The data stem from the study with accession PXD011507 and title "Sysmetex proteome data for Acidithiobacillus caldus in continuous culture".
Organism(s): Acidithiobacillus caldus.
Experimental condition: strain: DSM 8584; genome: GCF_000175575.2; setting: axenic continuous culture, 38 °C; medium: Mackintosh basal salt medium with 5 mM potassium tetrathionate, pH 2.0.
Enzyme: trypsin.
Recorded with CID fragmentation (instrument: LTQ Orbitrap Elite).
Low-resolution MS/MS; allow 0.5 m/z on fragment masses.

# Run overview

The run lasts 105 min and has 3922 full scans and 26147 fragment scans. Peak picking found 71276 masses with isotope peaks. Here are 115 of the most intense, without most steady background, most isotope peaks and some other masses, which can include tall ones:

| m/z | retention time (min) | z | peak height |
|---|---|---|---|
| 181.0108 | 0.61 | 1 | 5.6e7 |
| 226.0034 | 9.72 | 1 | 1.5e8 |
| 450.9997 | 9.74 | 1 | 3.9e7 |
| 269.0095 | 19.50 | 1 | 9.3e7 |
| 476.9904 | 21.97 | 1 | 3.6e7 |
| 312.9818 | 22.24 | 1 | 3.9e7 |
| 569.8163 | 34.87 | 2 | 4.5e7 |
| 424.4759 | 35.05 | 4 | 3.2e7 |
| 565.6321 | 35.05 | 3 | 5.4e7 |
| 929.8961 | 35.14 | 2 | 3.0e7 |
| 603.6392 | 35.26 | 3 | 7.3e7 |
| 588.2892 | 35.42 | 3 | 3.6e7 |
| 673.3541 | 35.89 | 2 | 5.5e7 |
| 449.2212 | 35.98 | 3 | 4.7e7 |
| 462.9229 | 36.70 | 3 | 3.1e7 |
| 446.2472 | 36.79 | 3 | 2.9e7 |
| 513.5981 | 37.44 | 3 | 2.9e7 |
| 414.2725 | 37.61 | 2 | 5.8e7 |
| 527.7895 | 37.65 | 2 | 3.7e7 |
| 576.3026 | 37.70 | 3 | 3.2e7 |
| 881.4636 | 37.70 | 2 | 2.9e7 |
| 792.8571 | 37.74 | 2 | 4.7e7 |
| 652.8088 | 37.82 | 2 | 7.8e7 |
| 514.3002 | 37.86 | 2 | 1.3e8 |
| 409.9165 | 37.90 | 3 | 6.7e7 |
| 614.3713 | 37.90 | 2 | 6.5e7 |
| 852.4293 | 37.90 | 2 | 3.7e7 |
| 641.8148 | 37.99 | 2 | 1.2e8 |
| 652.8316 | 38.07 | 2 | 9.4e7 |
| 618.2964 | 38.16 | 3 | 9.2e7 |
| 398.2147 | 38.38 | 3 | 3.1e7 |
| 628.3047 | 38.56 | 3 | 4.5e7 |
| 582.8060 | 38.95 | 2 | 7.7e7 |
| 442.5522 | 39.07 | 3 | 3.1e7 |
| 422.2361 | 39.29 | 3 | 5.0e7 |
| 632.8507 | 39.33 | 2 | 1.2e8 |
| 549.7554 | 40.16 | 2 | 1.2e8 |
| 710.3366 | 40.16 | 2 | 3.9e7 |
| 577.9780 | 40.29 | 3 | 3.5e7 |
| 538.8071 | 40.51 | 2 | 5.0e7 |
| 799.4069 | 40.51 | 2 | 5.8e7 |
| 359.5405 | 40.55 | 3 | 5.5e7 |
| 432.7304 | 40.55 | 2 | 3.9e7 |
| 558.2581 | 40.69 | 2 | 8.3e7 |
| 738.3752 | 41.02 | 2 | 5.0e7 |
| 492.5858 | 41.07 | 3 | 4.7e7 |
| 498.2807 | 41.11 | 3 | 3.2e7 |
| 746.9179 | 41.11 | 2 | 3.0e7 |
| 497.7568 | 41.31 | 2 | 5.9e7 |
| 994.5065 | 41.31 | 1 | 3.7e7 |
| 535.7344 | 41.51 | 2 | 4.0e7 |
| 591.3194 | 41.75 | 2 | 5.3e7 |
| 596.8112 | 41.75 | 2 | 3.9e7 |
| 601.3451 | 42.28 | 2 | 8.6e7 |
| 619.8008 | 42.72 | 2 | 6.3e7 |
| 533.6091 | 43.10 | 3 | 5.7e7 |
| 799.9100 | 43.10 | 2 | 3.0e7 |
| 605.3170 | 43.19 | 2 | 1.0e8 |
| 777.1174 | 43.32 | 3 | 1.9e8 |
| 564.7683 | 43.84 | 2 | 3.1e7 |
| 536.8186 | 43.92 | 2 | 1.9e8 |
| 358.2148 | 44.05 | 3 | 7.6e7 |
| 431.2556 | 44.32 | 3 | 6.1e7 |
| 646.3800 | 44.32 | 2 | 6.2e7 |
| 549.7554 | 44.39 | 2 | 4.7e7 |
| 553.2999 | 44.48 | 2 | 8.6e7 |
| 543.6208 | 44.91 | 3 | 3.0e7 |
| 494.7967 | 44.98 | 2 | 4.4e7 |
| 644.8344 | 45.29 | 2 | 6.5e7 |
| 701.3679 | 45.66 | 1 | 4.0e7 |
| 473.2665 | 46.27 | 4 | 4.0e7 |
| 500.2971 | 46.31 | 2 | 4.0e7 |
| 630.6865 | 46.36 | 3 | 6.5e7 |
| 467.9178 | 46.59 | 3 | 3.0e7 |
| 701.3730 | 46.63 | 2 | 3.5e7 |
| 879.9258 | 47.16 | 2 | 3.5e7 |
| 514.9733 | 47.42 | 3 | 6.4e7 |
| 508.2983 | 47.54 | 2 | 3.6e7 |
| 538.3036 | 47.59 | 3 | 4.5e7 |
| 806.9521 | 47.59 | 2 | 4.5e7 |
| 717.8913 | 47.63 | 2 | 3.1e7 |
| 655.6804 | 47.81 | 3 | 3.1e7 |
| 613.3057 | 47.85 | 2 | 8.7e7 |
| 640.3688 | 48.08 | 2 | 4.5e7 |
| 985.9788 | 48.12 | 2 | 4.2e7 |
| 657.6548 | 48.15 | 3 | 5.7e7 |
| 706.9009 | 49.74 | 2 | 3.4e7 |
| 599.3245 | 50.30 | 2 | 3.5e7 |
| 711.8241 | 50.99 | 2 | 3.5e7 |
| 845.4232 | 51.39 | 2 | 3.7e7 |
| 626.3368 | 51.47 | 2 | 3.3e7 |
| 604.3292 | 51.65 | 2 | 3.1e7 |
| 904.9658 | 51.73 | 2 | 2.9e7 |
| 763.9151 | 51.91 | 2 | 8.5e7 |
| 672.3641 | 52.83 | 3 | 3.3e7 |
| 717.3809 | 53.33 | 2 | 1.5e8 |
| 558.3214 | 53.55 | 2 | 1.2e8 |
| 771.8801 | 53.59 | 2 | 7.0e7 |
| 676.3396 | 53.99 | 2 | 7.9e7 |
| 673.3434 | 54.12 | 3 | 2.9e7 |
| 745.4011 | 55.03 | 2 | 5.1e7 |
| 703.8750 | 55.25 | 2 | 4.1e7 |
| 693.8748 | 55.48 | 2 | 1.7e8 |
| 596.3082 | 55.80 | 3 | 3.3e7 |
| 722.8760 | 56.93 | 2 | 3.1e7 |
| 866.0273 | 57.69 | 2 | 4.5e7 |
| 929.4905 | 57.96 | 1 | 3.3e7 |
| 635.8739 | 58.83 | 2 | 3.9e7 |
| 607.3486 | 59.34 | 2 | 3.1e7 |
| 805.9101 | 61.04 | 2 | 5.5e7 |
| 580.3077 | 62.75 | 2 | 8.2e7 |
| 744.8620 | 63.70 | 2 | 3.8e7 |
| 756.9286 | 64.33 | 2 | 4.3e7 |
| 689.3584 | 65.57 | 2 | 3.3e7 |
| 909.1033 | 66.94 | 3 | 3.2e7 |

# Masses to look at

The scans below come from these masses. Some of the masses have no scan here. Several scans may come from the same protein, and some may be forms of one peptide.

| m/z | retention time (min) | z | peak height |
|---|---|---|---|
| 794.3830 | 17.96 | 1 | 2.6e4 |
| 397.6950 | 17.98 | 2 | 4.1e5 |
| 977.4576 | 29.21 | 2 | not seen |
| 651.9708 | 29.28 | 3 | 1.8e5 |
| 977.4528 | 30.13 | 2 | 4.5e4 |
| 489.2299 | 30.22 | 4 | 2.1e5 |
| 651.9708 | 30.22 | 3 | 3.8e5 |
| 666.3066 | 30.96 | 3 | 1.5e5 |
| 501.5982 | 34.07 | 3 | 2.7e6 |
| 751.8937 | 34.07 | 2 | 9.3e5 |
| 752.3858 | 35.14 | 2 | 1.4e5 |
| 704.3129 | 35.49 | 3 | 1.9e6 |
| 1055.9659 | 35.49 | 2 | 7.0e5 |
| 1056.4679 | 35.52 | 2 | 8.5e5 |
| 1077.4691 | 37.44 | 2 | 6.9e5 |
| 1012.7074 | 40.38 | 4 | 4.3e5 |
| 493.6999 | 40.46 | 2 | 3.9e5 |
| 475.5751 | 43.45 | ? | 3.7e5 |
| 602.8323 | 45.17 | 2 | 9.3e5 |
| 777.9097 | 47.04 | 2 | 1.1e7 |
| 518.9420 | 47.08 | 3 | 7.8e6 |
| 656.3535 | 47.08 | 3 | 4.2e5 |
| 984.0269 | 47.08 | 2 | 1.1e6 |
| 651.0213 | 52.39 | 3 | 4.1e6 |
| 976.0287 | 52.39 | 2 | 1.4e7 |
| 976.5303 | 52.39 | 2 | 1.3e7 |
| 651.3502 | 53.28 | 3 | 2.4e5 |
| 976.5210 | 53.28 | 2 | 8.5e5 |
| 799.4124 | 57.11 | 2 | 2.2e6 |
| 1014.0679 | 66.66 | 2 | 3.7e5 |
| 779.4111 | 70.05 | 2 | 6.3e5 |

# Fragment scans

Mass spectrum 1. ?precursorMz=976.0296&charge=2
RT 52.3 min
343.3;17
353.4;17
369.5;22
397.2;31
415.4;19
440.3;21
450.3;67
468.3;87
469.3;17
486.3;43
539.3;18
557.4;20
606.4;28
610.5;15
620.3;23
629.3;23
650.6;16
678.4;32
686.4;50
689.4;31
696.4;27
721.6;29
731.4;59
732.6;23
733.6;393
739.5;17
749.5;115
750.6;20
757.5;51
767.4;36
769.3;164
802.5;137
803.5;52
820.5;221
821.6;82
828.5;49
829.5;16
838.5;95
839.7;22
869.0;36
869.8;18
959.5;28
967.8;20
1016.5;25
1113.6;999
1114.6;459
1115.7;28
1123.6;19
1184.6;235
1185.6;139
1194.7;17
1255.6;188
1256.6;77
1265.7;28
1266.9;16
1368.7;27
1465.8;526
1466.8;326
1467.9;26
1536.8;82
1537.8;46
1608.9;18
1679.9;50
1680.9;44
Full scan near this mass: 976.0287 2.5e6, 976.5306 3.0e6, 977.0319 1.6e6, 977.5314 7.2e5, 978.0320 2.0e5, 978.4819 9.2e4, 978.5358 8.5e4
Assignment: TLTVAPIAAPGMAAGSQAAPR
Conf.: 99%
Next best: n/a
Fragment assignments: y3 at 343.3; b5-H2O at 468.3; b5 at 486.3; y6 at 629.3; b7-H2O at 678.4; y7 at 686.4; b7 at 696.4; y16²⁺ at 733.6; b8-H2O at 749.5; b8-H2O iso1 at 750.6; y8 at 757.5; b8 at 767.4; y17²⁺ at 769.3; b9-H2O at 820.5; b9-H2O iso1 at 821.6; y9 at 828.5; y9 iso1 at 829.5; b9 at 838.5; y19²⁺ at 869.0; y10 at 959.5; y11 at 1016.5; y12 at 1113.6; y12 iso1 at 1114.6; b12 at 1123.6; y13 at 1184.6; y13 iso1 at 1185.6; b13 at 1194.7; y14 at 1255.6; y14 iso1 at 1256.6; b14 at 1265.7; b14 iso1 at 1266.9; y15 at 1368.7; y16 at 1465.8; y16 iso1 at 1466.8; y17 at 1536.8; b17 at 1537.8; b18 at 1608.9; b19 at 1679.9; b19 iso1 at 1680.9

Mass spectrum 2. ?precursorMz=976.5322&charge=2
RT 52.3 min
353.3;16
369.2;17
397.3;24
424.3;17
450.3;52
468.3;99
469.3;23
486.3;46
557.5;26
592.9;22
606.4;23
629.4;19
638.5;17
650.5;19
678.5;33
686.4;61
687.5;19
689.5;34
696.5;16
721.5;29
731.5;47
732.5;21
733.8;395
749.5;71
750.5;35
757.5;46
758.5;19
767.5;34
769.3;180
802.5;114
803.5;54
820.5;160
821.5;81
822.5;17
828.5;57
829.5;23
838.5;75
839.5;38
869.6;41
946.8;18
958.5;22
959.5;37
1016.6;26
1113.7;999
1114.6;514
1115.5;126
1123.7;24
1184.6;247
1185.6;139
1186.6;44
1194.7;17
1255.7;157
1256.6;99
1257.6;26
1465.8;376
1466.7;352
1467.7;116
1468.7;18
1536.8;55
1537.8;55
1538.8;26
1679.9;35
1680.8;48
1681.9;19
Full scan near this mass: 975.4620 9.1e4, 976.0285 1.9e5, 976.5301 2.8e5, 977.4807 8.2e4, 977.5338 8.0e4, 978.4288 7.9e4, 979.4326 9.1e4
Assignment: TLTVAPIAAPGMAAGSQAAPR selected as M+1
Conf.: 99%
Next best: n/a
Fragment assignments: b5-H2O at 468.3; b5 at 486.3; y12²⁺ at 557.5; y13²⁺ at 592.9; y6 at 629.4; b7-H2O at 678.5; y7 at 686.4; y7 iso1 at 687.5; b7 at 696.5; y16²⁺ at 733.8; b8-H2O at 749.5; b8-H2O iso1 at 750.5; y8 at 757.5; y8 iso1 at 758.5; b8 at 767.5; y17²⁺ at 769.3; b9-H2O at 820.5; b9-H2O iso1 at 821.5; y9 at 828.5; y9 iso1 at 829.5; b9 at 838.5; b9 iso1 at 839.5; y10 at 959.5; y11 at 1016.6; y12 at 1113.7; y12 iso1 at 1114.6; b12 at 1123.7; y13 at 1184.6; y13 iso1 at 1185.6; b13 at 1194.7; y14 at 1255.7; y14 iso1 at 1256.6; y16 at 1465.8; y16 iso1 at 1466.7; y17 at 1536.8; b17 at 1537.8; b17 iso1 at 1538.8; b19 at 1679.9

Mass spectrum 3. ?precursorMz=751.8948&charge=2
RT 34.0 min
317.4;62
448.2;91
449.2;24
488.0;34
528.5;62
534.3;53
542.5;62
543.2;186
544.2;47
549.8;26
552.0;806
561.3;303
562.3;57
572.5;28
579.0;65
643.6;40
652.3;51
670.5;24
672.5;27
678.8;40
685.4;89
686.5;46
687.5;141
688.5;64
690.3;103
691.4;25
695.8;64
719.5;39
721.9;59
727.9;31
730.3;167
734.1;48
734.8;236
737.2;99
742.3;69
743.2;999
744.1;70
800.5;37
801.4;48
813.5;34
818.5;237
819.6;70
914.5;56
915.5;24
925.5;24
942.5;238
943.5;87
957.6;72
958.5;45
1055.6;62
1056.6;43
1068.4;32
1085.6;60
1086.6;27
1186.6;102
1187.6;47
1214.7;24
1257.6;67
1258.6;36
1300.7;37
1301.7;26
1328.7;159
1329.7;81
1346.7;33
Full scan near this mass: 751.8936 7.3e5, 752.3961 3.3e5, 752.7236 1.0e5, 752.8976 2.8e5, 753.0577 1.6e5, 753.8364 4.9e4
Assignment: LSAEQRQELMAAR
Conf.: 99%
Next best: n/a
Fragment assignments: y3 at 317.4; y4 at 448.2; y4 iso1 at 449.2; y9²⁺ at 552.0; y5 at 561.3; y5 iso1 at 562.3; b6 at 685.4; b6 iso1 at 686.5; y6 at 690.3; y6 iso1 at 691.4; precursor-H2O²⁺ at 743.2; y7-H2O at 800.5; y7-NH3 at 801.4; b7 at 813.5; y7 at 818.5; y7 iso1 at 819.6; a8 at 914.5; b8-NH3 at 925.5; b8 at 942.5; b8 iso1 at 943.5; y8-NH3 at 957.6; y8-NH3 iso1 at 958.5; b9 at 1055.6; b9 iso1 at 1056.6; y9-NH3 at 1085.6; y9-NH3 iso1 at 1086.6; b10 at 1186.6; b10 iso1 at 1187.6; b11 at 1257.6; b11 iso1 at 1258.6; b12 at 1328.7; b12 iso1 at 1329.7

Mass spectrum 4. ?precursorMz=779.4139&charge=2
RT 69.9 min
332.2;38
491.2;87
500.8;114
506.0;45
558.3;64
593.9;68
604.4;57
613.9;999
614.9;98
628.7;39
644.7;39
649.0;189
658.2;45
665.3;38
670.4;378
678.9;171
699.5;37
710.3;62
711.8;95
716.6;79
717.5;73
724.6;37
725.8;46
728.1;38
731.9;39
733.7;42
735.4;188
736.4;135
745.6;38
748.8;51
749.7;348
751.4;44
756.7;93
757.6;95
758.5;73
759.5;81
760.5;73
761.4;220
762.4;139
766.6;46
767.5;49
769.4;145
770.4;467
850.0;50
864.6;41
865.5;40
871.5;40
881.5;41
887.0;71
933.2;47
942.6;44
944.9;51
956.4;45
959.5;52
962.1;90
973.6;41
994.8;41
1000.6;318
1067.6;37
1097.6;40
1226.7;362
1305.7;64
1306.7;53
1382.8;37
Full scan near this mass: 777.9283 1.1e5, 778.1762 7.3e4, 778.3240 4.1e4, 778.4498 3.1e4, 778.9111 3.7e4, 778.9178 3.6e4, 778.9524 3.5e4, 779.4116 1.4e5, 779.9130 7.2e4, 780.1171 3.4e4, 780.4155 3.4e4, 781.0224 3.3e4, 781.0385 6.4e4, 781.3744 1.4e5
Assignment: FALPEPADLIAMNR
Conf.: 90%
Next best: n/a
Fragment assignments: b3 at 332.2; y4 at 491.2; y9²⁺ at 500.8; b5 at 558.3; y5 at 604.4; y11²⁺ at 613.9; y12²⁺ at 670.4; y6-H2O at 699.5; precursor-H2O²⁺ at 770.4; y9 at 1000.6; b10 at 1067.6; y11 at 1226.7

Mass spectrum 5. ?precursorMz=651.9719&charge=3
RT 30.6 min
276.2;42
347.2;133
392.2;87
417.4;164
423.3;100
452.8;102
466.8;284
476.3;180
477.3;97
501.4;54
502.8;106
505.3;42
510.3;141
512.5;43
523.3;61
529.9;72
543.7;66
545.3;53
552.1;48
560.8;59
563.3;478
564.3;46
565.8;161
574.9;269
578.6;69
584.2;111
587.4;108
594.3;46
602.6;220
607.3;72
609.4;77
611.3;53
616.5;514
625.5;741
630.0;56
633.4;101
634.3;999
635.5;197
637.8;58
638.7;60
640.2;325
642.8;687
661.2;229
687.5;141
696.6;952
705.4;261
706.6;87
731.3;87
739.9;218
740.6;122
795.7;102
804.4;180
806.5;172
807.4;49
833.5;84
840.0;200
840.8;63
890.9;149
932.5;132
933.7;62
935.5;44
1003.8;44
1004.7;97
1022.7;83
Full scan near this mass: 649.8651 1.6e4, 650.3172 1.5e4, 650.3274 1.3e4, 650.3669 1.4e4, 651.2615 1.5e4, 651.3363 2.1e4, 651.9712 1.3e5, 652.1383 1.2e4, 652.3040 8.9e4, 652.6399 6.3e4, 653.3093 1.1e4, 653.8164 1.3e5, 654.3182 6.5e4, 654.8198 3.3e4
Assignment: SVHEHGDAVSETAASEATR
Conf.: 99%
Next best: n/a
Fragment assignments: y2 at 276.2; y3 at 347.2; b8²⁺ or b12³⁺ at 417.4; b9²⁺ at 466.8; y4 at 476.3; b10²⁺ at 510.3; y5-H2O at 545.3; y5 at 563.3; y5 iso1 at 564.3; b11-H2O²⁺ at 565.8; b11²⁺ at 574.9; b12-H2O²⁺ at 616.5; b12²⁺ at 625.5; y6 at 634.3; b14-H2O²⁺ or y7-H2O at 687.5; b14²⁺ at 696.6; y7 at 705.4; y7 iso1 at 706.6; b15²⁺ at 739.9; b16²⁺ at 804.4; y8 at 806.5; y8 iso1 at 807.4; b8 at 833.5; b17²⁺ at 840.0; b9 at 932.5; b9 iso1 at 933.7; y9 at 935.5

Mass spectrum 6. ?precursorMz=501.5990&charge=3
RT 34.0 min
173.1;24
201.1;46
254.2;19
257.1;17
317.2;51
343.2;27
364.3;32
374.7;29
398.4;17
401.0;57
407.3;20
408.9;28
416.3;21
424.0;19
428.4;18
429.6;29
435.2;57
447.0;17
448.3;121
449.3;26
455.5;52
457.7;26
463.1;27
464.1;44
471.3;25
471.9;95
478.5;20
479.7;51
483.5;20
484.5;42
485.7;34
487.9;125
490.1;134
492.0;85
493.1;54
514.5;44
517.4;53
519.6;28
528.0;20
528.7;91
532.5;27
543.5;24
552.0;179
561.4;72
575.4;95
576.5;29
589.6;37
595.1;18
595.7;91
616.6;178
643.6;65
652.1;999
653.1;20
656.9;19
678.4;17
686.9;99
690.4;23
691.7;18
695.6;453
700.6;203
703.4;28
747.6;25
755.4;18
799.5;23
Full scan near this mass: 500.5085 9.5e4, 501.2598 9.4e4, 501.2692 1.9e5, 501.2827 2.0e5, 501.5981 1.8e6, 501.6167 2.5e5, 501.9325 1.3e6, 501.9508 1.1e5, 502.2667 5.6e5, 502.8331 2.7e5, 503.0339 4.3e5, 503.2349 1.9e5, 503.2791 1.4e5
The same neutral mass as scan 3, at another charge and at about the same time. Shared peaks include scan 3's y3, y4, y5, y6 and y9²⁺.
Assignment: LSAEQRQELMAAR
Conf.: 99%
Next best: n/a
Fragment assignments: a2 at 173.1; b2 at 201.1; y3 at 317.2; b6²⁺ at 343.2; b7²⁺ at 407.3; y4 at 448.3; y4 iso1 at 449.3; b8²⁺ at 471.9; y8²⁺ at 487.9; b9²⁺ at 528.7; y9²⁺ at 552.0; y5 at 561.4; y10²⁺ at 616.6; y11²⁺ at 652.1; y6 at 690.4; y12²⁺ at 695.6

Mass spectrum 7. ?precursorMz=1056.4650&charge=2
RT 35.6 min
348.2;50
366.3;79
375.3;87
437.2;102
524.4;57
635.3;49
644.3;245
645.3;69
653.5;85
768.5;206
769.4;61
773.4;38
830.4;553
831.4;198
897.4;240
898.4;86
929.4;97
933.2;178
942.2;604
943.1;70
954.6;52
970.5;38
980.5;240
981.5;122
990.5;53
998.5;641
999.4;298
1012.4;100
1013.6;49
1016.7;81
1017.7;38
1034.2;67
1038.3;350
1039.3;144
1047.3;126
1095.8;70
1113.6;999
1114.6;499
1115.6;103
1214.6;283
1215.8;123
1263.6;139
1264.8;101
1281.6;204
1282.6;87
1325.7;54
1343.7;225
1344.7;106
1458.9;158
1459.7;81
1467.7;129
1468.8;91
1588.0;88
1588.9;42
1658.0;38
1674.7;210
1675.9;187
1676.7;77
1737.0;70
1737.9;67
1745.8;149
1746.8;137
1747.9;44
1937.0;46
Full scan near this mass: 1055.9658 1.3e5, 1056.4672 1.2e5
Assignment: DLHASEDETPSVGEGPDAER selected as M+1
Conf.: 99%
Next best: n/a
Fragment assignments: b3-H2O at 348.2; b3 at 366.3; y3 at 375.3; b4 at 437.2; b5 at 524.4; b6-H2O at 635.3; y6 at 644.3; y6 iso1 at 645.3; b6 at 653.5; b7 at 768.5; b7 iso1 at 769.4; y7 at 773.4; y8 at 830.4; y8 iso1 at 831.4; b8 at 897.4; b8 iso1 at 898.4; y9 at 929.4; y18²⁺ at 942.2; a9 at 970.5; b9-H2O at 980.5; b9-H2O iso1 at 981.5; b9 at 998.5; b9 iso1 at 999.4; y10 at 1016.7; y10 iso1 at 1017.7; precursor-H2O²⁺ at 1047.3; y11 at 1113.6; y11 iso1 at 1114.6; y12 at 1214.6; y12 iso1 at 1215.8; b12-H2O at 1263.6; b12-H2O iso1 at 1264.8; b12 at 1281.6; b12 iso1 at 1282.6; y13-H2O at 1325.7; y13 at 1343.7; y13 iso1 at 1344.7; y14 at 1458.9; y14 iso1 at 1459.7; b14 at 1467.7; b14 iso1 at 1468.8; y16 at 1674.7; y16 iso1 at 1675.9; b17 at 1737.0; b17 iso1 at 1737.9; y17 at 1745.8; y17 iso1 at 1746.8; b19 at 1937.0

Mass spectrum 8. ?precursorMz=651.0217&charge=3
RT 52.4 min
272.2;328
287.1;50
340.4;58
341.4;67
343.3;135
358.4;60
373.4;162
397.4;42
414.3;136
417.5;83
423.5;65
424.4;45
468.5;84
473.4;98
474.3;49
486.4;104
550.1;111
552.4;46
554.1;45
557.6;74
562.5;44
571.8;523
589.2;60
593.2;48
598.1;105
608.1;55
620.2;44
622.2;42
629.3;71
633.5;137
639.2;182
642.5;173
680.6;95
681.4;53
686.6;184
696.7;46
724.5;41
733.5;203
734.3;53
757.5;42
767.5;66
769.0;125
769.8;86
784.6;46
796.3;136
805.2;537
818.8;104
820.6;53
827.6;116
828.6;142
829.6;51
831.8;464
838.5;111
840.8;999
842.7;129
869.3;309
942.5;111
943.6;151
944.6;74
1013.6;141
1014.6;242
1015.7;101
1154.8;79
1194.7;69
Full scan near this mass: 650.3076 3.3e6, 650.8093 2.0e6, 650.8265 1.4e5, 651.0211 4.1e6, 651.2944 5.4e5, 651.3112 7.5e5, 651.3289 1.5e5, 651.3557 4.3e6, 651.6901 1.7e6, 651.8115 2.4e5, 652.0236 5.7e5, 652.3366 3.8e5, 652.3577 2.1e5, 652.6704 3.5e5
Same neutral mass as scan 1, in a different charge state and at about the same time. The peaks in common include that scan's b13, y3, y6, y8, y9, y16²⁺, y17²⁺ and y19²⁺.
Assignment: TLTVAPIAAPGMAAGSQAAPR
Conf.: 99%
Next best: n/a
Fragment assignments: y2 at 272.2; y3 at 343.3; y4 at 414.3; b10²⁺ at 468.5; b5 at 486.4; y12²⁺ at 557.6; b12²⁺ at 562.5; b13²⁺ at 598.1; y6 at 629.3; b14²⁺ at 633.5; y16-H2O²⁺ at 724.5; y16²⁺ at 733.5; y8 at 757.5; b8 at 767.5; y17²⁺ at 769.0; b18²⁺ at 805.2; y18²⁺ at 818.8; b9-H2O at 820.6; y9 at 828.6; y9 iso1 at 829.6; b19-H2O²⁺ at 831.8; b9 at 838.5; b19²⁺ at 840.8; y19²⁺ at 869.3; y10-NH3 at 942.5; b13 at 1194.7

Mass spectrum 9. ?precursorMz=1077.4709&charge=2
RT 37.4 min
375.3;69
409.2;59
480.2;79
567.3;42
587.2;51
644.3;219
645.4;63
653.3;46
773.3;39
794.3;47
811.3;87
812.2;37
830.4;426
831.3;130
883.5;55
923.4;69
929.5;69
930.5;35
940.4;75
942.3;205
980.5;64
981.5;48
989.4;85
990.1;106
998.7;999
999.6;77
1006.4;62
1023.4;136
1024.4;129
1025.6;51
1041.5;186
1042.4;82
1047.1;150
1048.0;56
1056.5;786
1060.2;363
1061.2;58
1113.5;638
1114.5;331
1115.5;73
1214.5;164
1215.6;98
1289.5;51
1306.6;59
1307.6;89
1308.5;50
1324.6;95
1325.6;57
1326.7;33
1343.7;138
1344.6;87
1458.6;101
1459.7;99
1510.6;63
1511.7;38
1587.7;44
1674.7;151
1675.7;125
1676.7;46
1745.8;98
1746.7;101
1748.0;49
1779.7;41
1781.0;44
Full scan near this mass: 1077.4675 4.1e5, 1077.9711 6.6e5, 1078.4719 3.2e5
Assignment: [Carbamyl]-DLHASEDETPSVGEGPDAER
Conf.: 90%
Next best: n/a
Fragment assignments: y3 at 375.3; b3 at 409.2; b4 at 480.2; b5 at 567.3; y5 at 587.2; y6 at 644.3; y6 iso1 at 645.4; y7 at 773.3; b7 at 811.3; b7 iso1 at 812.2; y8 at 830.4; y8 iso1 at 831.3; b8-NH3 at 923.4; y9 at 929.5; y9 iso1 at 930.5; b8 at 940.4; y18²⁺ at 942.3; y19-H2O²⁺ at 989.4; y19²⁺ at 998.7; b9-H2O at 1023.4; b9 at 1041.5; b9 iso1 at 1042.4; y11 at 1113.5; y11 iso1 at 1114.5; y12 at 1214.5; y12 iso1 at 1215.6; b12-H2O at 1306.6; b12-NH3 at 1307.6; b12-NH3 iso1 at 1308.5; b12 at 1324.6; y13 at 1343.7; y13 iso1 at 1344.6; y14 at 1458.6; y14 iso1 at 1459.7; b14 at 1510.6; b14 iso1 at 1511.7; y15 at 1587.7; y16 at 1674.7; y16 iso1 at 1675.7; y17 at 1745.8; y17 iso1 at 1746.7; b17 at 1779.7

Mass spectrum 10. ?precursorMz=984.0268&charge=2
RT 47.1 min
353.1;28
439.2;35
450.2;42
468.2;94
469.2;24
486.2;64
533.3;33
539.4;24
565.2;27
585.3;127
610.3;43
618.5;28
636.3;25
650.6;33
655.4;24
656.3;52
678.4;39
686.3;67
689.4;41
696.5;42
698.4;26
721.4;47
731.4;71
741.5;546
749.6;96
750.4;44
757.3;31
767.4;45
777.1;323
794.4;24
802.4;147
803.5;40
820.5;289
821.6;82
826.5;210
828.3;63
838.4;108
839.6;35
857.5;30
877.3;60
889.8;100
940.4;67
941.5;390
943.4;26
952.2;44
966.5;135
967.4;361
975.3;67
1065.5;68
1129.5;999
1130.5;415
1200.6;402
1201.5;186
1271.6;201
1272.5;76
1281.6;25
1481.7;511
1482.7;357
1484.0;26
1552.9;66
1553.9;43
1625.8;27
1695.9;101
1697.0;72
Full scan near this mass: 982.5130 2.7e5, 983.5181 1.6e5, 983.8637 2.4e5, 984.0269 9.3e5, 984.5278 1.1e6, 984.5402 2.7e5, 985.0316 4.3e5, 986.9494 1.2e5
Relative to scan 1, this peptide measures about 15.99 Da heavier. Recurring here: scan 1's b5, b7, b8, b9, y7, y8 and y9. Shifted by that mass: that scan's b14 to 1281.6, b19 to 1695.9, y12 to 1129.5, y13 to 1200.6, y14 to 1271.6.
Assignment: TLTVAPIAAPGM[Oxidation]AAGSQAAPR
Conf.: 98%
Next best: n/a
Fragment assignments: b5-H2O at 468.2; b5 at 486.2; y14²⁺ at 636.3; b7-H2O at 678.4; y7 at 686.3; b7 at 696.5; y16²⁺ at 741.5; b8-H2O at 749.6; y8 at 757.3; b8 at 767.4; y17²⁺ at 777.1; b9-H2O at 820.5; b9-H2O iso1 at 821.6; y18²⁺ at 826.5; y9 at 828.3; b9 at 838.4; b9 iso1 at 839.6; y12 at 1129.5; y12 iso1 at 1130.5; y13 at 1200.6; y13 iso1 at 1201.5; y14 at 1271.6; y14 iso1 at 1272.5; b14 at 1281.6; y16 at 1481.7; y16 iso1 at 1482.7; y17 at 1552.9; b19 at 1695.9; b19 iso1 at 1697.0

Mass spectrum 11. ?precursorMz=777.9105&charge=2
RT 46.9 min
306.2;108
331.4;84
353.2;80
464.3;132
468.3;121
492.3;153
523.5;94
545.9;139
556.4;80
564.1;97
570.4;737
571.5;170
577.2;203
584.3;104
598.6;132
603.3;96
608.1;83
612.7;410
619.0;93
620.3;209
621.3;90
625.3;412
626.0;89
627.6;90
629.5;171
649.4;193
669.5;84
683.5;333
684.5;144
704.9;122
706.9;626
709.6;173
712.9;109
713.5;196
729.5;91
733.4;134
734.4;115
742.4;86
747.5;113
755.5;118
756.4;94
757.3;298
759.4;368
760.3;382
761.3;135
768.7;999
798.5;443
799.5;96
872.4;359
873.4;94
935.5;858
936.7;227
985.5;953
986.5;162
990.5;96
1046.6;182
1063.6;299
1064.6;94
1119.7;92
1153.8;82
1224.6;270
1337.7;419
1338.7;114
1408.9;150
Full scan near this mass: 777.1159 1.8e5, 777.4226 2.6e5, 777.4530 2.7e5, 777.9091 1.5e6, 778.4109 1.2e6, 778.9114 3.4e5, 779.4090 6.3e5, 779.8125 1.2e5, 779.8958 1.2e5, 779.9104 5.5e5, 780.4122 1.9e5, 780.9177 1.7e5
Assignment: AAYWQHDIPAAIAK
Conf.: 99%
Next best: n/a
Fragment assignments: b3 at 306.2; a4 at 464.3; y9²⁺ at 468.3; b4 at 492.3; y6 at 570.4; y6 iso1 at 571.5; b5-NH3 at 603.3; b11²⁺ at 612.7; b5 at 620.3; b5 iso1 at 621.3; y11²⁺ at 625.3; b12²⁺ at 669.5; y7 at 683.5; y7 iso1 at 684.5; y12²⁺ at 706.9; y13²⁺ at 742.4; b6 at 757.3; precursor-H2O²⁺ at 768.7; y8 at 798.5; y8 iso1 at 799.5; b7 at 872.4; b7 iso1 at 873.4; y9 at 935.5; y9 iso1 at 936.7; b8 at 985.5; b8 iso1 at 986.5; y10-NH3 at 1046.6; y10 at 1063.6; y10 iso1 at 1064.6; b11 at 1224.6; b12 at 1337.7; b12 iso1 at 1338.7

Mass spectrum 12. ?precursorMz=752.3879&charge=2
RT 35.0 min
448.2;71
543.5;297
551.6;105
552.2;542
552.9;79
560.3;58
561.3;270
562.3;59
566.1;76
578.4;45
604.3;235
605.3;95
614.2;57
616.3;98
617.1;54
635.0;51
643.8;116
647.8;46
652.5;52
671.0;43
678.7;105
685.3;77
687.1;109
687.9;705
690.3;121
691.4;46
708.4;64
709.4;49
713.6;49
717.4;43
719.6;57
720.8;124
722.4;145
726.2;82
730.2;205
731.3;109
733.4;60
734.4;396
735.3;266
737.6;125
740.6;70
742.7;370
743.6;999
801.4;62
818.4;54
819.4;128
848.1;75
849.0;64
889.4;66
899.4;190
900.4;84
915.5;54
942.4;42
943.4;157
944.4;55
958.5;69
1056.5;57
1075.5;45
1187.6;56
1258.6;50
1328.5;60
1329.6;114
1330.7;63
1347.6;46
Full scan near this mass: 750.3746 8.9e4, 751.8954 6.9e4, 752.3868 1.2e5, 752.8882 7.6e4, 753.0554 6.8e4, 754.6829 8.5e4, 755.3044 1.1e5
Compared with scan 6, this peptide measures about 0.99 Da heavier. The peaks in common include scan 6's y4, y5, y6 and y9²⁺.
Assignment: LSAEQRQ[Deamidated]ELMAAR
Conf.: 95%
Next best: n/a
Fragment assignments: y4 at 448.2; y9²⁺ at 552.2; y5 at 561.3; y5 iso1 at 562.3; b6 at 685.3; y6 at 690.3; y6 iso1 at 691.4; precursor-H2O²⁺ at 743.6; y7-H2O at 801.4; y7 at 819.4; a8 at 915.5; b8 at 943.4; b8 iso1 at 944.4; y8-NH3 at 958.5; b9 at 1056.5; b10 at 1187.6; b11 at 1258.6; b12 at 1329.6; b12 iso1 at 1330.7

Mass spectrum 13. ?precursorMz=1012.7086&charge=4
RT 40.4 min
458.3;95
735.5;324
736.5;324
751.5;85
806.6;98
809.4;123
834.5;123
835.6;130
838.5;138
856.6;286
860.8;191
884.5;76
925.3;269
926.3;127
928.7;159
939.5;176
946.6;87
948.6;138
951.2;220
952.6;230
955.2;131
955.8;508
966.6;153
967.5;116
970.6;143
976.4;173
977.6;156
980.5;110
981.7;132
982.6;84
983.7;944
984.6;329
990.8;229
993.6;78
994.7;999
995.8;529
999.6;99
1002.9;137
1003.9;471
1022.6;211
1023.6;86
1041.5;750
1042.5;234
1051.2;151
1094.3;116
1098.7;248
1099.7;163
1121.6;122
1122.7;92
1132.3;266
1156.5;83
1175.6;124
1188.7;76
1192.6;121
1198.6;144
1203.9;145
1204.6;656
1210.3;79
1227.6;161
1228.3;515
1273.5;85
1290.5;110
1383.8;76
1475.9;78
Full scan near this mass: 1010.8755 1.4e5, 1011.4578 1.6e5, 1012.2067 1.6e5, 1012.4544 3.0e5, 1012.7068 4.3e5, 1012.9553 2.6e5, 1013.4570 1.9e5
Assignment: DLHASEDETPSVGEGPDAERSVHEHGDAVSETAASEATR selected as M+2
Conf.: 90%
Next best: n/a
Fragment assignments: y4-H2O at 458.3; y15²⁺ at 751.5; y8 at 806.6; y17²⁺ at 884.5; y28³⁺ at 955.8; y10 at 1022.6; y10 iso1 at 1023.6; y11 at 1121.6; y11 iso1 at 1122.7; y12 at 1192.6; y37³⁺ or b24²⁺ at 1273.5; y25²⁺ or y13-NH3 at 1290.5; y29²⁺ at 1475.9

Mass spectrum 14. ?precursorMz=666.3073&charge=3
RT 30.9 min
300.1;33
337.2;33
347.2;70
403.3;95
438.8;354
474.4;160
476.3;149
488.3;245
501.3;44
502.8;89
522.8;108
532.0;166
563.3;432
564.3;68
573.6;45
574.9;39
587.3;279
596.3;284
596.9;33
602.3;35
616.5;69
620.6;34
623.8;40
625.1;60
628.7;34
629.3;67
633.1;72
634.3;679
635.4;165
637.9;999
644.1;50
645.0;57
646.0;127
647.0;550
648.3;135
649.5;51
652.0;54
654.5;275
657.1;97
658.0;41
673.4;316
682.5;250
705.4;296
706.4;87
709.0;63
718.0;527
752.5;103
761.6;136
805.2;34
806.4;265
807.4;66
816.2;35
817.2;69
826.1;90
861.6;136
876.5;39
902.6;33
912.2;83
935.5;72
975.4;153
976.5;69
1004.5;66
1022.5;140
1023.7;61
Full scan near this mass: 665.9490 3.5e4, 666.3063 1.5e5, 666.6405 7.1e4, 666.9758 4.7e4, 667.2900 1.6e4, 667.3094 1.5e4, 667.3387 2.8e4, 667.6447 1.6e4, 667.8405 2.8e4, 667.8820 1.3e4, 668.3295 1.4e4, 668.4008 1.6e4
Compared with scan 5, this peptide measures about 43.01 Da heavier. Shared peaks include that scan's y3, y4, y5, y6, y7, y8 and y9. Moved by the same mass, divided by the ion's charge: scan 5's b8 to 876.5, b9 to 975.4, b9²⁺ to 488.3, b10²⁺ to 532.0, b11²⁺ to 596.3.
Assignment: [Carbamyl]-SVHEHGDAVSETAASEATR
Conf.: 80%
Next best: n/a
Fragment assignments: y3 at 347.2; b7²⁺ at 403.3; b8²⁺ at 438.8; y4 at 476.3; b9²⁺ at 488.3; y10-H2O²⁺ at 502.8; b10-H2O²⁺ at 522.8; b10²⁺ at 532.0; y5 at 563.3; y5 iso1 at 564.3; b11-H2O²⁺ at 587.3; b11²⁺ at 596.3; y6 at 634.3; y6 iso1 at 635.4; b12-H2O²⁺ at 637.9; b12²⁺ at 647.0; y13²⁺ at 654.5; b13-H2O²⁺ at 673.4; b13²⁺ at 682.5; y7 at 705.4; y7 iso1 at 706.4; b14²⁺ at 718.0; b15-H2O²⁺ at 752.5; b15²⁺ at 761.6; y8 at 806.4; y8 iso1 at 807.4; b16²⁺ at 826.1; b17²⁺ at 861.6; b8 at 876.5; b18²⁺ at 912.2; y9 at 935.5; b9 at 975.4; b9 iso1 at 976.5; y10-H2O at 1004.5; y10 at 1022.5; y10 iso1 at 1023.7

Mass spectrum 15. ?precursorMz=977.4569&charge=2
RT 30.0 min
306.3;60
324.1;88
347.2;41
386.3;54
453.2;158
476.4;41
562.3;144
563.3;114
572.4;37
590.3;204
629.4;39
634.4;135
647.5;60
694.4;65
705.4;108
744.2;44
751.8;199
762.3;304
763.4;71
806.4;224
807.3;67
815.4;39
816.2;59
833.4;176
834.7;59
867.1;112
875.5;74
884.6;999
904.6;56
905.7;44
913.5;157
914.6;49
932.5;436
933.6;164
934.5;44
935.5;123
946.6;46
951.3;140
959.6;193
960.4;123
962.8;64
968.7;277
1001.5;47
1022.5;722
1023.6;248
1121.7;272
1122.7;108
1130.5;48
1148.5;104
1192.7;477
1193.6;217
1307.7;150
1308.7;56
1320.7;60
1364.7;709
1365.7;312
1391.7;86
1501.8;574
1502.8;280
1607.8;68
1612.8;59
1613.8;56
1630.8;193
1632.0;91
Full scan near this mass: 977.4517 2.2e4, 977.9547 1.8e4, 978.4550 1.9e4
Same neutral mass as scan 5, in a different charge state. The peaks in common include that scan's b9, y3, y4, y5, y6, y7, y8 and y9.
Assignment: SVHEHGDAVSETAASEATR
Conf.: 99%
Next best: n/a
Fragment assignments: b3-H2O at 306.3; b3 at 324.1; y3 at 347.2; b4 at 453.2; y4 at 476.4; a5 at 562.3; y5 at 563.3; b5-H2O at 572.4; b5 at 590.3; b6-H2O at 629.4; y6 at 634.4; b6 at 647.5; y7 at 705.4; b7-H2O at 744.2; b7 at 762.3; b7 iso1 at 763.4; y8 at 806.4; y8 iso1 at 807.3; b8-H2O at 815.4; b8 at 833.4; y17-H2O²⁺ at 875.5; y17²⁺ at 884.6; b9 at 932.5; b9 iso1 at 933.6; y9 at 935.5; precursor-H2O²⁺ at 968.7; b10-H2O at 1001.5; y10 at 1022.5; y10 iso1 at 1023.6; y11 at 1121.7; y11 iso1 at 1122.7; b11-H2O at 1130.5; b11 at 1148.5; y12 at 1192.7; y12 iso1 at 1193.6; y13 at 1307.7; y13 iso1 at 1308.7; b13 at 1320.7; y14 at 1364.7; y14 iso1 at 1365.7; b14 at 1391.7; y15 at 1501.8; y15 iso1 at 1502.8; b16 at 1607.8; y16-H2O at 1612.8; y16 at 1630.8; y16 iso1 at 1632.0

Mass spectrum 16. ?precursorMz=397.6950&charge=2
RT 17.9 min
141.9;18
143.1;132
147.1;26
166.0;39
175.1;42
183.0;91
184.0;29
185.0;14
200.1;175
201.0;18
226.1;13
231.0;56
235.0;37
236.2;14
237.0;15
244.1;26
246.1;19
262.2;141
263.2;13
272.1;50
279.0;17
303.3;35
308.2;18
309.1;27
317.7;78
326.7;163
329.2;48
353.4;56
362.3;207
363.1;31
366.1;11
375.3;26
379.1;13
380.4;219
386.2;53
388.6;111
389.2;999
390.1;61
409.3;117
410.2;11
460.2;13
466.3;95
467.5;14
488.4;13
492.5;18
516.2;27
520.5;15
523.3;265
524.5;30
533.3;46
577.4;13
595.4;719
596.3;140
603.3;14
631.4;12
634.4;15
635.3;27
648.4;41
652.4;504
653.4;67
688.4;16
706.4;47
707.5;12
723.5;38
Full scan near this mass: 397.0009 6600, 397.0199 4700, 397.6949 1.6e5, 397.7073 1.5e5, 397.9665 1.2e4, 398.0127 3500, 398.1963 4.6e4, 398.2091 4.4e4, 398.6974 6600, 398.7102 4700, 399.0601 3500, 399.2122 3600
Assignment: AAENFSR
Conf.: 99%
Next best: n/a
Fragment assignments: b2 at 143.1; y1 at 175.1; y2 at 262.2; b3 at 272.1; y5²⁺ at 326.7; y6²⁺ at 362.3; b4 at 386.2; precursor-H2O²⁺ at 388.6; y3 at 409.3; y3 iso1 at 410.2; b5-NH3 at 516.2; y4 at 523.3; y4 iso1 at 524.5; b5 at 533.3; y5-NH3 at 635.3; y5 at 652.4; y5 iso1 at 653.4; y6-NH3 at 706.4; y6-NH3 iso1 at 707.5; y6 at 723.5

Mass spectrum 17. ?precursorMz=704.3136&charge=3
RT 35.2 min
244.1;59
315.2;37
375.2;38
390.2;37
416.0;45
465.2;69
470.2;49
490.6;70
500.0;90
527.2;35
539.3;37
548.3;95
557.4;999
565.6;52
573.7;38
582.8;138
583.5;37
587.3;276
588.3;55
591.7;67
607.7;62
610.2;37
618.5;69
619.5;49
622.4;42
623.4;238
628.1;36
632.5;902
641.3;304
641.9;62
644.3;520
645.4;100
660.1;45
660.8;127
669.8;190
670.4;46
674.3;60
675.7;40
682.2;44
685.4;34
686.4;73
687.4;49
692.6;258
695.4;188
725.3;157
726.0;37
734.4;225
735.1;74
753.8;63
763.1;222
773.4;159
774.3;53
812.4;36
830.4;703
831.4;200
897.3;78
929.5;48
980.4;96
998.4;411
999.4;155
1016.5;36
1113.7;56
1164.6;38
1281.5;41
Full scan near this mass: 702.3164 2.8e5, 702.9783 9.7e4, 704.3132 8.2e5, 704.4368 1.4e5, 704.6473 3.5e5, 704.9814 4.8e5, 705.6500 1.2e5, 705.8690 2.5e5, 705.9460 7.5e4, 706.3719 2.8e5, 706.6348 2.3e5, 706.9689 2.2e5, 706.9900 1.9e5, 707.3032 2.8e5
Against scan 9, the neutral mass is about 43.01 Da lighter. Recurring here: that scan's y3, y5, y6, y7, y8 and y9. Shifted by that mass: that scan's b8 to 897.3, b9 to 998.4, b12 to 1281.5.
Assignment: DLHASEDETPSVGEGPDAER
Conf.: 99%
Next best: n/a
Fragment assignments: y3 at 375.2; y9²⁺ at 465.2; b9²⁺ or y10-H2O²⁺ at 500.0; b10-H2O²⁺ at 539.3; b10²⁺ at 548.3; y11²⁺ at 557.4; b11-H2O²⁺ at 582.8; y5 at 587.3; y5 iso1 at 588.3; b11²⁺ at 591.7; y12²⁺ at 607.7; b12-H2O²⁺ at 632.5; b12²⁺ at 641.3; y6 at 644.3; y6 iso1 at 645.4; b13-H2O²⁺ at 660.8; b13²⁺ at 669.8; b14-H2O²⁺ at 725.3; b14²⁺ at 734.4; b15-H2O²⁺ at 753.8; b15²⁺ at 763.1; y7 at 773.4; y7 iso1 at 774.3; y8-H2O at 812.4; y8 at 830.4; y8 iso1 at 831.4; b8 at 897.3; y9 at 929.5; b9-H2O at 980.4; b9 at 998.4; b9 iso1 at 999.4; y10 at 1016.5; b12 at 1281.5

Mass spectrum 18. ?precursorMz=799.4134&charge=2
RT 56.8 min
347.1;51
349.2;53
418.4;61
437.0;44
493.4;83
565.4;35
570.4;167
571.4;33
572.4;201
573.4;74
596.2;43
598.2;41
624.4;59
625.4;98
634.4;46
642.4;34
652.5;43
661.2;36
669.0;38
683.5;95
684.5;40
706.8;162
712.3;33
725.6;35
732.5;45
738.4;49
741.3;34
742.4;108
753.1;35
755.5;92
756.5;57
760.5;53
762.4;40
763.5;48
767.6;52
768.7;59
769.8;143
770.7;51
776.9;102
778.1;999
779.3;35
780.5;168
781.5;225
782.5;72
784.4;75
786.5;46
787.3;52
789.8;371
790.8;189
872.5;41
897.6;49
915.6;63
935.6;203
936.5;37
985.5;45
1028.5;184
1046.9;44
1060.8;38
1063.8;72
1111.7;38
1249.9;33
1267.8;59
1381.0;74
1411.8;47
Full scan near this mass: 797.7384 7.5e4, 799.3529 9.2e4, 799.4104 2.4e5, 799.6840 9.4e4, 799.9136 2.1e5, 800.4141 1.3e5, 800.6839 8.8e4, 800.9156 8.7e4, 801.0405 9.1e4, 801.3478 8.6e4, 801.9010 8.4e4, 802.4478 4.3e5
Against scan 11, the neutral mass is about 43.01 Da heavier. Shared peaks include scan 11's y6, y7, y9, y10, y12²⁺ and y13²⁺. Shifted by that mass: that scan's b3 to 349.2, b7 to 915.6, b8 to 1028.5, b11 to 1267.8, b12 to 1381.0.
Assignment: [Carbamyl]-AAYWQHDIPAAIAK
Conf.: 85%
Next best: n/a
Fragment assignments: b3 at 349.2; y6 at 570.4; y6 iso1 at 571.4; y11²⁺ or b11-H2O²⁺ at 625.4; y7 at 683.5; y7 iso1 at 684.5; y12²⁺ at 706.8; y13²⁺ at 742.4; y8-H2O at 780.5; y8-NH3 at 781.5; b7 at 915.6; y9 at 935.6; y9 iso1 at 936.5; b8 at 1028.5; y10 at 1063.8; b11 at 1267.8; b12 at 1381.0

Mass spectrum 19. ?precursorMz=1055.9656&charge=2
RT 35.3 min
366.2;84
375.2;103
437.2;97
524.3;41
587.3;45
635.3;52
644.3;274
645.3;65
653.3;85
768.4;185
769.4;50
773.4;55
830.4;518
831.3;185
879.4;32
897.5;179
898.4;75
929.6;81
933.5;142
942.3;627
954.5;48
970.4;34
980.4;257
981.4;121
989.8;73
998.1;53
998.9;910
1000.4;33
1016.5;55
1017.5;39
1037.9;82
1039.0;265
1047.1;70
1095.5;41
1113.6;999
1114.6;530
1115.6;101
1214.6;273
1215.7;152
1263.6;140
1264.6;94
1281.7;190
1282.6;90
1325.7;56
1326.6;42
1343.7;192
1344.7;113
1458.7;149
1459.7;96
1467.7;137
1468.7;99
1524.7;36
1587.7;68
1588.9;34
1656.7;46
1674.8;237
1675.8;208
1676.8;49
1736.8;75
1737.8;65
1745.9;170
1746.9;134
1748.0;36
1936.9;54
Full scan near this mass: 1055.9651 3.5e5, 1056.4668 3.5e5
Same neutral mass as scan 17, in a different charge state and at about the same time. Recurring here: that scan's b12, y3, y5, y6, y7, y8, y9 and y10.
Assignment: DLHASEDETPSVGEGPDAER
Conf.: 99%
Next best: n/a
Fragment assignments: b3 at 366.2; y3 at 375.2; b4 at 437.2; b5 at 524.3; y5 at 587.3; b6-H2O at 635.3; y6 at 644.3; y6 iso1 at 645.3; b6 at 653.3; b7 at 768.4; b7 iso1 at 769.4; y7 at 773.4; y8 at 830.4; y8 iso1 at 831.3; b8-H2O at 879.4; b8 at 897.5; b8 iso1 at 898.4; y9 at 929.6; y18²⁺ at 942.3; a9 at 970.4; b9-H2O at 980.4; b9-H2O iso1 at 981.4; y19²⁺ at 998.9; y10 at 1016.5; y10 iso1 at 1017.5; precursor-H2O²⁺ at 1047.1; b10 at 1095.5; y11 at 1113.6; y11 iso1 at 1114.6; y12 at 1214.6; y12 iso1 at 1215.7; b12-H2O at 1263.6; b12-H2O iso1 at 1264.6; b12 at 1281.7; b12 iso1 at 1282.6; y13-H2O at 1325.7; y13 at 1343.7; y13 iso1 at 1344.7; y14 at 1458.7; y14 iso1 at 1459.7; b14 at 1467.7; b14 iso1 at 1468.7; b15 at 1524.7; y15 at 1587.7; y15 iso1 at 1588.9; y16-H2O at 1656.7; y16 at 1674.8; y16 iso1 at 1675.8; b17 at 1736.8; b17 iso1 at 1737.8; y17 at 1745.9; y17 iso1 at 1746.9; b19 at 1936.9

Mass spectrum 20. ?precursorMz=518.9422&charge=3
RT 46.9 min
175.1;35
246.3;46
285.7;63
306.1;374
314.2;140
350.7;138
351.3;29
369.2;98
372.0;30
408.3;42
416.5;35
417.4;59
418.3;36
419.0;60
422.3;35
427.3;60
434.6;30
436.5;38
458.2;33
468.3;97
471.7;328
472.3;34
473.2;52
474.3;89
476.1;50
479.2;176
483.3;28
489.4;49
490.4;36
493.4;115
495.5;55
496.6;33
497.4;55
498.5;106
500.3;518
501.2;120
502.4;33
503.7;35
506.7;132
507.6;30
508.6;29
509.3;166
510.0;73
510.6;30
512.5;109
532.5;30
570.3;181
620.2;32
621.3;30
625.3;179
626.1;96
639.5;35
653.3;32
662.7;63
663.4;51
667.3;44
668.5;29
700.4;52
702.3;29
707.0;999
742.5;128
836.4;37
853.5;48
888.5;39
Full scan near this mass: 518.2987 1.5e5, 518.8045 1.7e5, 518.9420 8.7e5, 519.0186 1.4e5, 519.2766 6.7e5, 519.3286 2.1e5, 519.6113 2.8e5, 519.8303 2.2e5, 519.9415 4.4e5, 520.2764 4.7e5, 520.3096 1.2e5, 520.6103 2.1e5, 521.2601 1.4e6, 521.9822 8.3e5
The same neutral mass as scan 11, in a different charge state and at about the same time. The peaks in common include that scan's b3, b5, y6, y9²⁺, y11²⁺, y12²⁺ and y13²⁺.
Assignment: AAYWQHDIPAAIAK
Conf.: 99%
Next best: n/a
Fragment assignments: b3 at 306.1; y3-NH3 at 314.2; y9²⁺ at 468.3; y12³⁺ at 471.7; y5 at 473.2; b4-H2O at 474.3; b8²⁺ at 493.4; y6 at 570.3; b5 at 620.2; y11²⁺ at 625.3; y12²⁺ at 707.0; y13²⁺ at 742.5

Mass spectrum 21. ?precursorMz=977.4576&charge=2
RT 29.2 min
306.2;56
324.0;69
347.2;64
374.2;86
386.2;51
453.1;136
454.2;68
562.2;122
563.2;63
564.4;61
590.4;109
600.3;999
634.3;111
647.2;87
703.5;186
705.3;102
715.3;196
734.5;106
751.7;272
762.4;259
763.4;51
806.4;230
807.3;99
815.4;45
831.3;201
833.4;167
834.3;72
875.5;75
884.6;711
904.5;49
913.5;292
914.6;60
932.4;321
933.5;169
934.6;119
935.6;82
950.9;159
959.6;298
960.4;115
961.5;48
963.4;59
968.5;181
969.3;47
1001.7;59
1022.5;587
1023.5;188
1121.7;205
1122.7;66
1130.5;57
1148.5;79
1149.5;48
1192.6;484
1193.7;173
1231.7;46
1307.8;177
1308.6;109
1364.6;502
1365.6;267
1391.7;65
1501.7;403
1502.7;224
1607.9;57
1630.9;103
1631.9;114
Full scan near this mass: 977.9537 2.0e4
Same precursor as scan 15. The peaks in common include scan 15's y7, y8, y10, y11, y12, y14, y15 and y17²⁺.
Assignment: SVHEHGDAVSETAASEATR
Conf.: 99%
Next best: n/a
Fragment assignments: b3-H2O at 306.2; y3 at 347.2; a5 at 562.2; y5 at 563.2; b5 at 590.4; y6 at 634.3; b6 at 647.2; y7 at 705.3; y15²⁺ at 751.7; b7 at 762.4; b7 iso1 at 763.4; y8 at 806.4; y8 iso1 at 807.3; b8-H2O at 815.4; b8 at 833.4; b8 iso1 at 834.3; y17-H2O²⁺ at 875.5; y17²⁺ at 884.6; a9 at 904.5; b9 at 932.4; b9 iso1 at 933.5; precursor-H2O²⁺ at 968.5; y10 at 1022.5; y10 iso1 at 1023.5; y11 at 1121.7; y11 iso1 at 1122.7; b11-H2O at 1130.5; b11 at 1148.5; b11 iso1 at 1149.5; y12 at 1192.6; y12 iso1 at 1193.7; y14 at 1364.6; y14 iso1 at 1365.6; b14 at 1391.7; y15 at 1501.7; y15 iso1 at 1502.7; b16 at 1607.9

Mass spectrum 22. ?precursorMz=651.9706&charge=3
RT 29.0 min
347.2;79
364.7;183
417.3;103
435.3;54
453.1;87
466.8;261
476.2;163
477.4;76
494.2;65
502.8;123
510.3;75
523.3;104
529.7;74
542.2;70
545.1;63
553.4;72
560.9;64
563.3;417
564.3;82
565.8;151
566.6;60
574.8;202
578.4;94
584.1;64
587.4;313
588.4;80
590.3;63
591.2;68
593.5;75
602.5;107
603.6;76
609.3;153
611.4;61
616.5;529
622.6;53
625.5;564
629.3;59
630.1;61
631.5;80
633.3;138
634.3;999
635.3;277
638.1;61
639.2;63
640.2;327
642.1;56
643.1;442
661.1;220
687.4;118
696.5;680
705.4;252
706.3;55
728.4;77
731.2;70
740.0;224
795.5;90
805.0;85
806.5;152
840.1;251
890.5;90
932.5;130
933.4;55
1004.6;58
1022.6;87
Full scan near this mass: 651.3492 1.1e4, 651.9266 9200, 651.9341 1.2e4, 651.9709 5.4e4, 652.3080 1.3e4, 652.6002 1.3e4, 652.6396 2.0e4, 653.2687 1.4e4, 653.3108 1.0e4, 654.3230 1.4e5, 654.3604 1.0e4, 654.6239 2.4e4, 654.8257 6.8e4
The same precursor as scan 5, but 2 min earlier. Shared peaks include scan 5's b15²⁺, b17²⁺, y3, y4, y5, y6, y7 and y8.
Assignment: SVHEHGDAVSETAASEATR
Conf.: 99%
Next best: n/a
Fragment assignments: y3 at 347.2; b8²⁺ or b12³⁺ at 417.3; b4-H2O at 435.3; b4 at 453.1; b9²⁺ at 466.8; y4 at 476.2; y10-H2O²⁺ at 502.8; b10²⁺ at 510.3; y5 at 563.3; y5 iso1 at 564.3; b11-H2O²⁺ at 565.8; b11²⁺ at 574.8; b5 at 590.3; b12-H2O²⁺ at 616.5; b12²⁺ at 625.5; b6-H2O at 629.3; y6 at 634.3; y6 iso1 at 635.3; b13²⁺ at 661.1; b14-H2O²⁺ or y7-H2O at 687.4; b14²⁺ at 696.5; y7 at 705.4; y7 iso1 at 706.3; b15²⁺ at 740.0; b16-H2O²⁺ at 795.5; y8 at 806.5; b17²⁺ at 840.1; b18²⁺ at 890.5; b9 at 932.5; b9 iso1 at 933.4; y10 at 1022.6

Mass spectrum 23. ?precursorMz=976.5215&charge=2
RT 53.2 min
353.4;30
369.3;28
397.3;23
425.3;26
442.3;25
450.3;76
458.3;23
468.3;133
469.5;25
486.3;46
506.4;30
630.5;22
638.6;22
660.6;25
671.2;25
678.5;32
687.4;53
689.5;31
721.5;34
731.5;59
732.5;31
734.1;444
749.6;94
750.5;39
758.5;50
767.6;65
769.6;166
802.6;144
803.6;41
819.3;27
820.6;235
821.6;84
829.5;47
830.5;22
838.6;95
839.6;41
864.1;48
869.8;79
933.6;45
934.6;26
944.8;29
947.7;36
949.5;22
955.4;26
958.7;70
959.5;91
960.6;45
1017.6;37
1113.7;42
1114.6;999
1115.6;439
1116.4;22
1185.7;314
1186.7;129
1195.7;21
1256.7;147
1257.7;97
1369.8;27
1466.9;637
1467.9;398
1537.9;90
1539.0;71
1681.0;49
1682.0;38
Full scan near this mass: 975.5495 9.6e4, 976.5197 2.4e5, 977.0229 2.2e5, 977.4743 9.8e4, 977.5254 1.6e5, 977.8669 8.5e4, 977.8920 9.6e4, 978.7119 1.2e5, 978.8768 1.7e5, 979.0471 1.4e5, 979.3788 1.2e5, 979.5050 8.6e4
Against scan 1, this peptide measures about 0.98 Da heavier. The peaks in common include that scan's b5, b8, b9 and y17²⁺.
Assignment: TLTVAPIAAPGMAAGSQ[Deamidated]AAPR
Conf.: 90%
Next best: n/a
Fragment assignments: a5 at 458.3; b5-H2O at 468.3; b5-H2O iso1 at 469.5; b5 at 486.3; y6 at 630.5; b7-H2O at 678.5; y7 at 687.4; y16²⁺ at 734.1; b8-H2O at 749.6; y8 at 758.5; b8 at 767.6; y17²⁺ at 769.6; y18²⁺ at 819.3; b9-H2O at 820.6; b9-H2O iso1 at 821.6; y9 at 829.5; y9 iso1 at 830.5; b9 at 838.6; b9 iso1 at 839.6; y19²⁺ at 869.8; y11 at 1017.6; y12 at 1114.6; y12 iso1 at 1115.6; y13 at 1185.7; y13 iso1 at 1186.7; y14 at 1256.7; y14 iso1 at 1257.7; y15 at 1369.8; y16 at 1466.9; y16 iso1 at 1467.9; y17 at 1537.9; b19 at 1681.0; b19 iso1 at 1682.0

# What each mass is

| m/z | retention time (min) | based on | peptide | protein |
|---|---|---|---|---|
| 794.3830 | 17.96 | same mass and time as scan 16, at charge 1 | AAENFSR | Uncharacterized protein (A0A1E7YKJ9) |
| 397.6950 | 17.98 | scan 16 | AAENFSR | Uncharacterized protein (A0A1E7YKJ9) |
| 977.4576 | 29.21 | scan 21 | SVHEHGDAVSETAASEATR | Uncharacterized protein (A0A1E7YKJ9) |
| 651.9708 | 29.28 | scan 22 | SVHEHGDAVSETAASEATR | Uncharacterized protein (A0A1E7YKJ9) |
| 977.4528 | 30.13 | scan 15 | SVHEHGDAVSETAASEATR | Uncharacterized protein (A0A1E7YKJ9) |
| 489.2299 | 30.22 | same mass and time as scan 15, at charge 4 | SVHEHGDAVSETAASEATR | Uncharacterized protein (A0A1E7YKJ9) |
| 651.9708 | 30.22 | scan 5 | SVHEHGDAVSETAASEATR | Uncharacterized protein (A0A1E7YKJ9) |
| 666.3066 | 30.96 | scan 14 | [Carbamyl]-SVHEHGDAVSETAASEATR (uncertain) | Uncharacterized protein (A0A1E7YKJ9), if the peptide is right |
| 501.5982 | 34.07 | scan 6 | LSAEQRQELMAAR | Uncharacterized protein (A0A1E7YKJ9) |
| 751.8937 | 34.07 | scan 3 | LSAEQRQELMAAR | Uncharacterized protein (A0A1E7YKJ9) |
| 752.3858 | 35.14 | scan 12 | LSAEQRQ[Deamidated]ELMAAR | Uncharacterized protein (A0A1E7YKJ9) |
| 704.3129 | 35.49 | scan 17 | DLHASEDETPSVGEGPDAER | Uncharacterized protein (A0A1E7YKJ9) |
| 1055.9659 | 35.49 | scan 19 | DLHASEDETPSVGEGPDAER | Uncharacterized protein (A0A1E7YKJ9) |
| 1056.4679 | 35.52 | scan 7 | DLHASEDETPSVGEGPDAER selected as M+1 | Uncharacterized protein (A0A1E7YKJ9) |
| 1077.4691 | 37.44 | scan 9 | [Carbamyl]-DLHASEDETPSVGEGPDAER | Uncharacterized protein (A0A1E7YKJ9) |
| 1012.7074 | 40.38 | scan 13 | DLHASEDETPSVGEGPDAERSVHEHGDAVSETAASEATR selected as M+2 | Uncharacterized protein (A0A1E7YKJ9) |
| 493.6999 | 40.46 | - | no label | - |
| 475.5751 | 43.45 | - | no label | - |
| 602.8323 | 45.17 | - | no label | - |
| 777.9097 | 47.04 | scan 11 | AAYWQHDIPAAIAK | Uncharacterized protein (A0A1E7YKJ9) |
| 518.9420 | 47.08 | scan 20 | AAYWQHDIPAAIAK | Uncharacterized protein (A0A1E7YKJ9) |
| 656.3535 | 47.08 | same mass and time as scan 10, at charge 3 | TLTVAPIAAPGM[Oxidation]AAGSQAAPR | Uncharacterized protein (A0A1E7YKJ9) |
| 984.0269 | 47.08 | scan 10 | TLTVAPIAAPGM[Oxidation]AAGSQAAPR | Uncharacterized protein (A0A1E7YKJ9) |
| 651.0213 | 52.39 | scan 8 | TLTVAPIAAPGMAAGSQAAPR | Uncharacterized protein (A0A1E7YKJ9) |
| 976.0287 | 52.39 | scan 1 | TLTVAPIAAPGMAAGSQAAPR | Uncharacterized protein (A0A1E7YKJ9) |
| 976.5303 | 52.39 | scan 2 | TLTVAPIAAPGMAAGSQAAPR selected as M+1 | Uncharacterized protein (A0A1E7YKJ9) |
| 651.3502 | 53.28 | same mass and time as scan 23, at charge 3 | TLTVAPIAAPGMAAGSQ[Deamidated]AAPR | Uncharacterized protein (A0A1E7YKJ9) |
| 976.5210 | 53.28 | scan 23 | TLTVAPIAAPGMAAGSQ[Deamidated]AAPR | Uncharacterized protein (A0A1E7YKJ9) |
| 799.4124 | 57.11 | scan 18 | [Carbamyl]-AAYWQHDIPAAIAK | Uncharacterized protein (A0A1E7YKJ9) |
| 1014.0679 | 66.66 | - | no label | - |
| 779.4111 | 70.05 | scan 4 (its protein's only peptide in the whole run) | FALPEPADLIAMNR | Methyltransferase type 11 (A0A1E7YIP3) (rests on one peptide) |

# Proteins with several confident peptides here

- Scans 1, 2, 3, 5, 6, 7, 8, 9, 10, 11, 12, 13, 15, 16, 17, 18, 19, 20, 21, 22 and 23: 7 peptides of Uncharacterized protein (BAE27_11745, A0A1E7YKJ9). These scans cover residues 7-45, 158-205 and 236-242 of its 293 residues. Scan 14 may belong here too.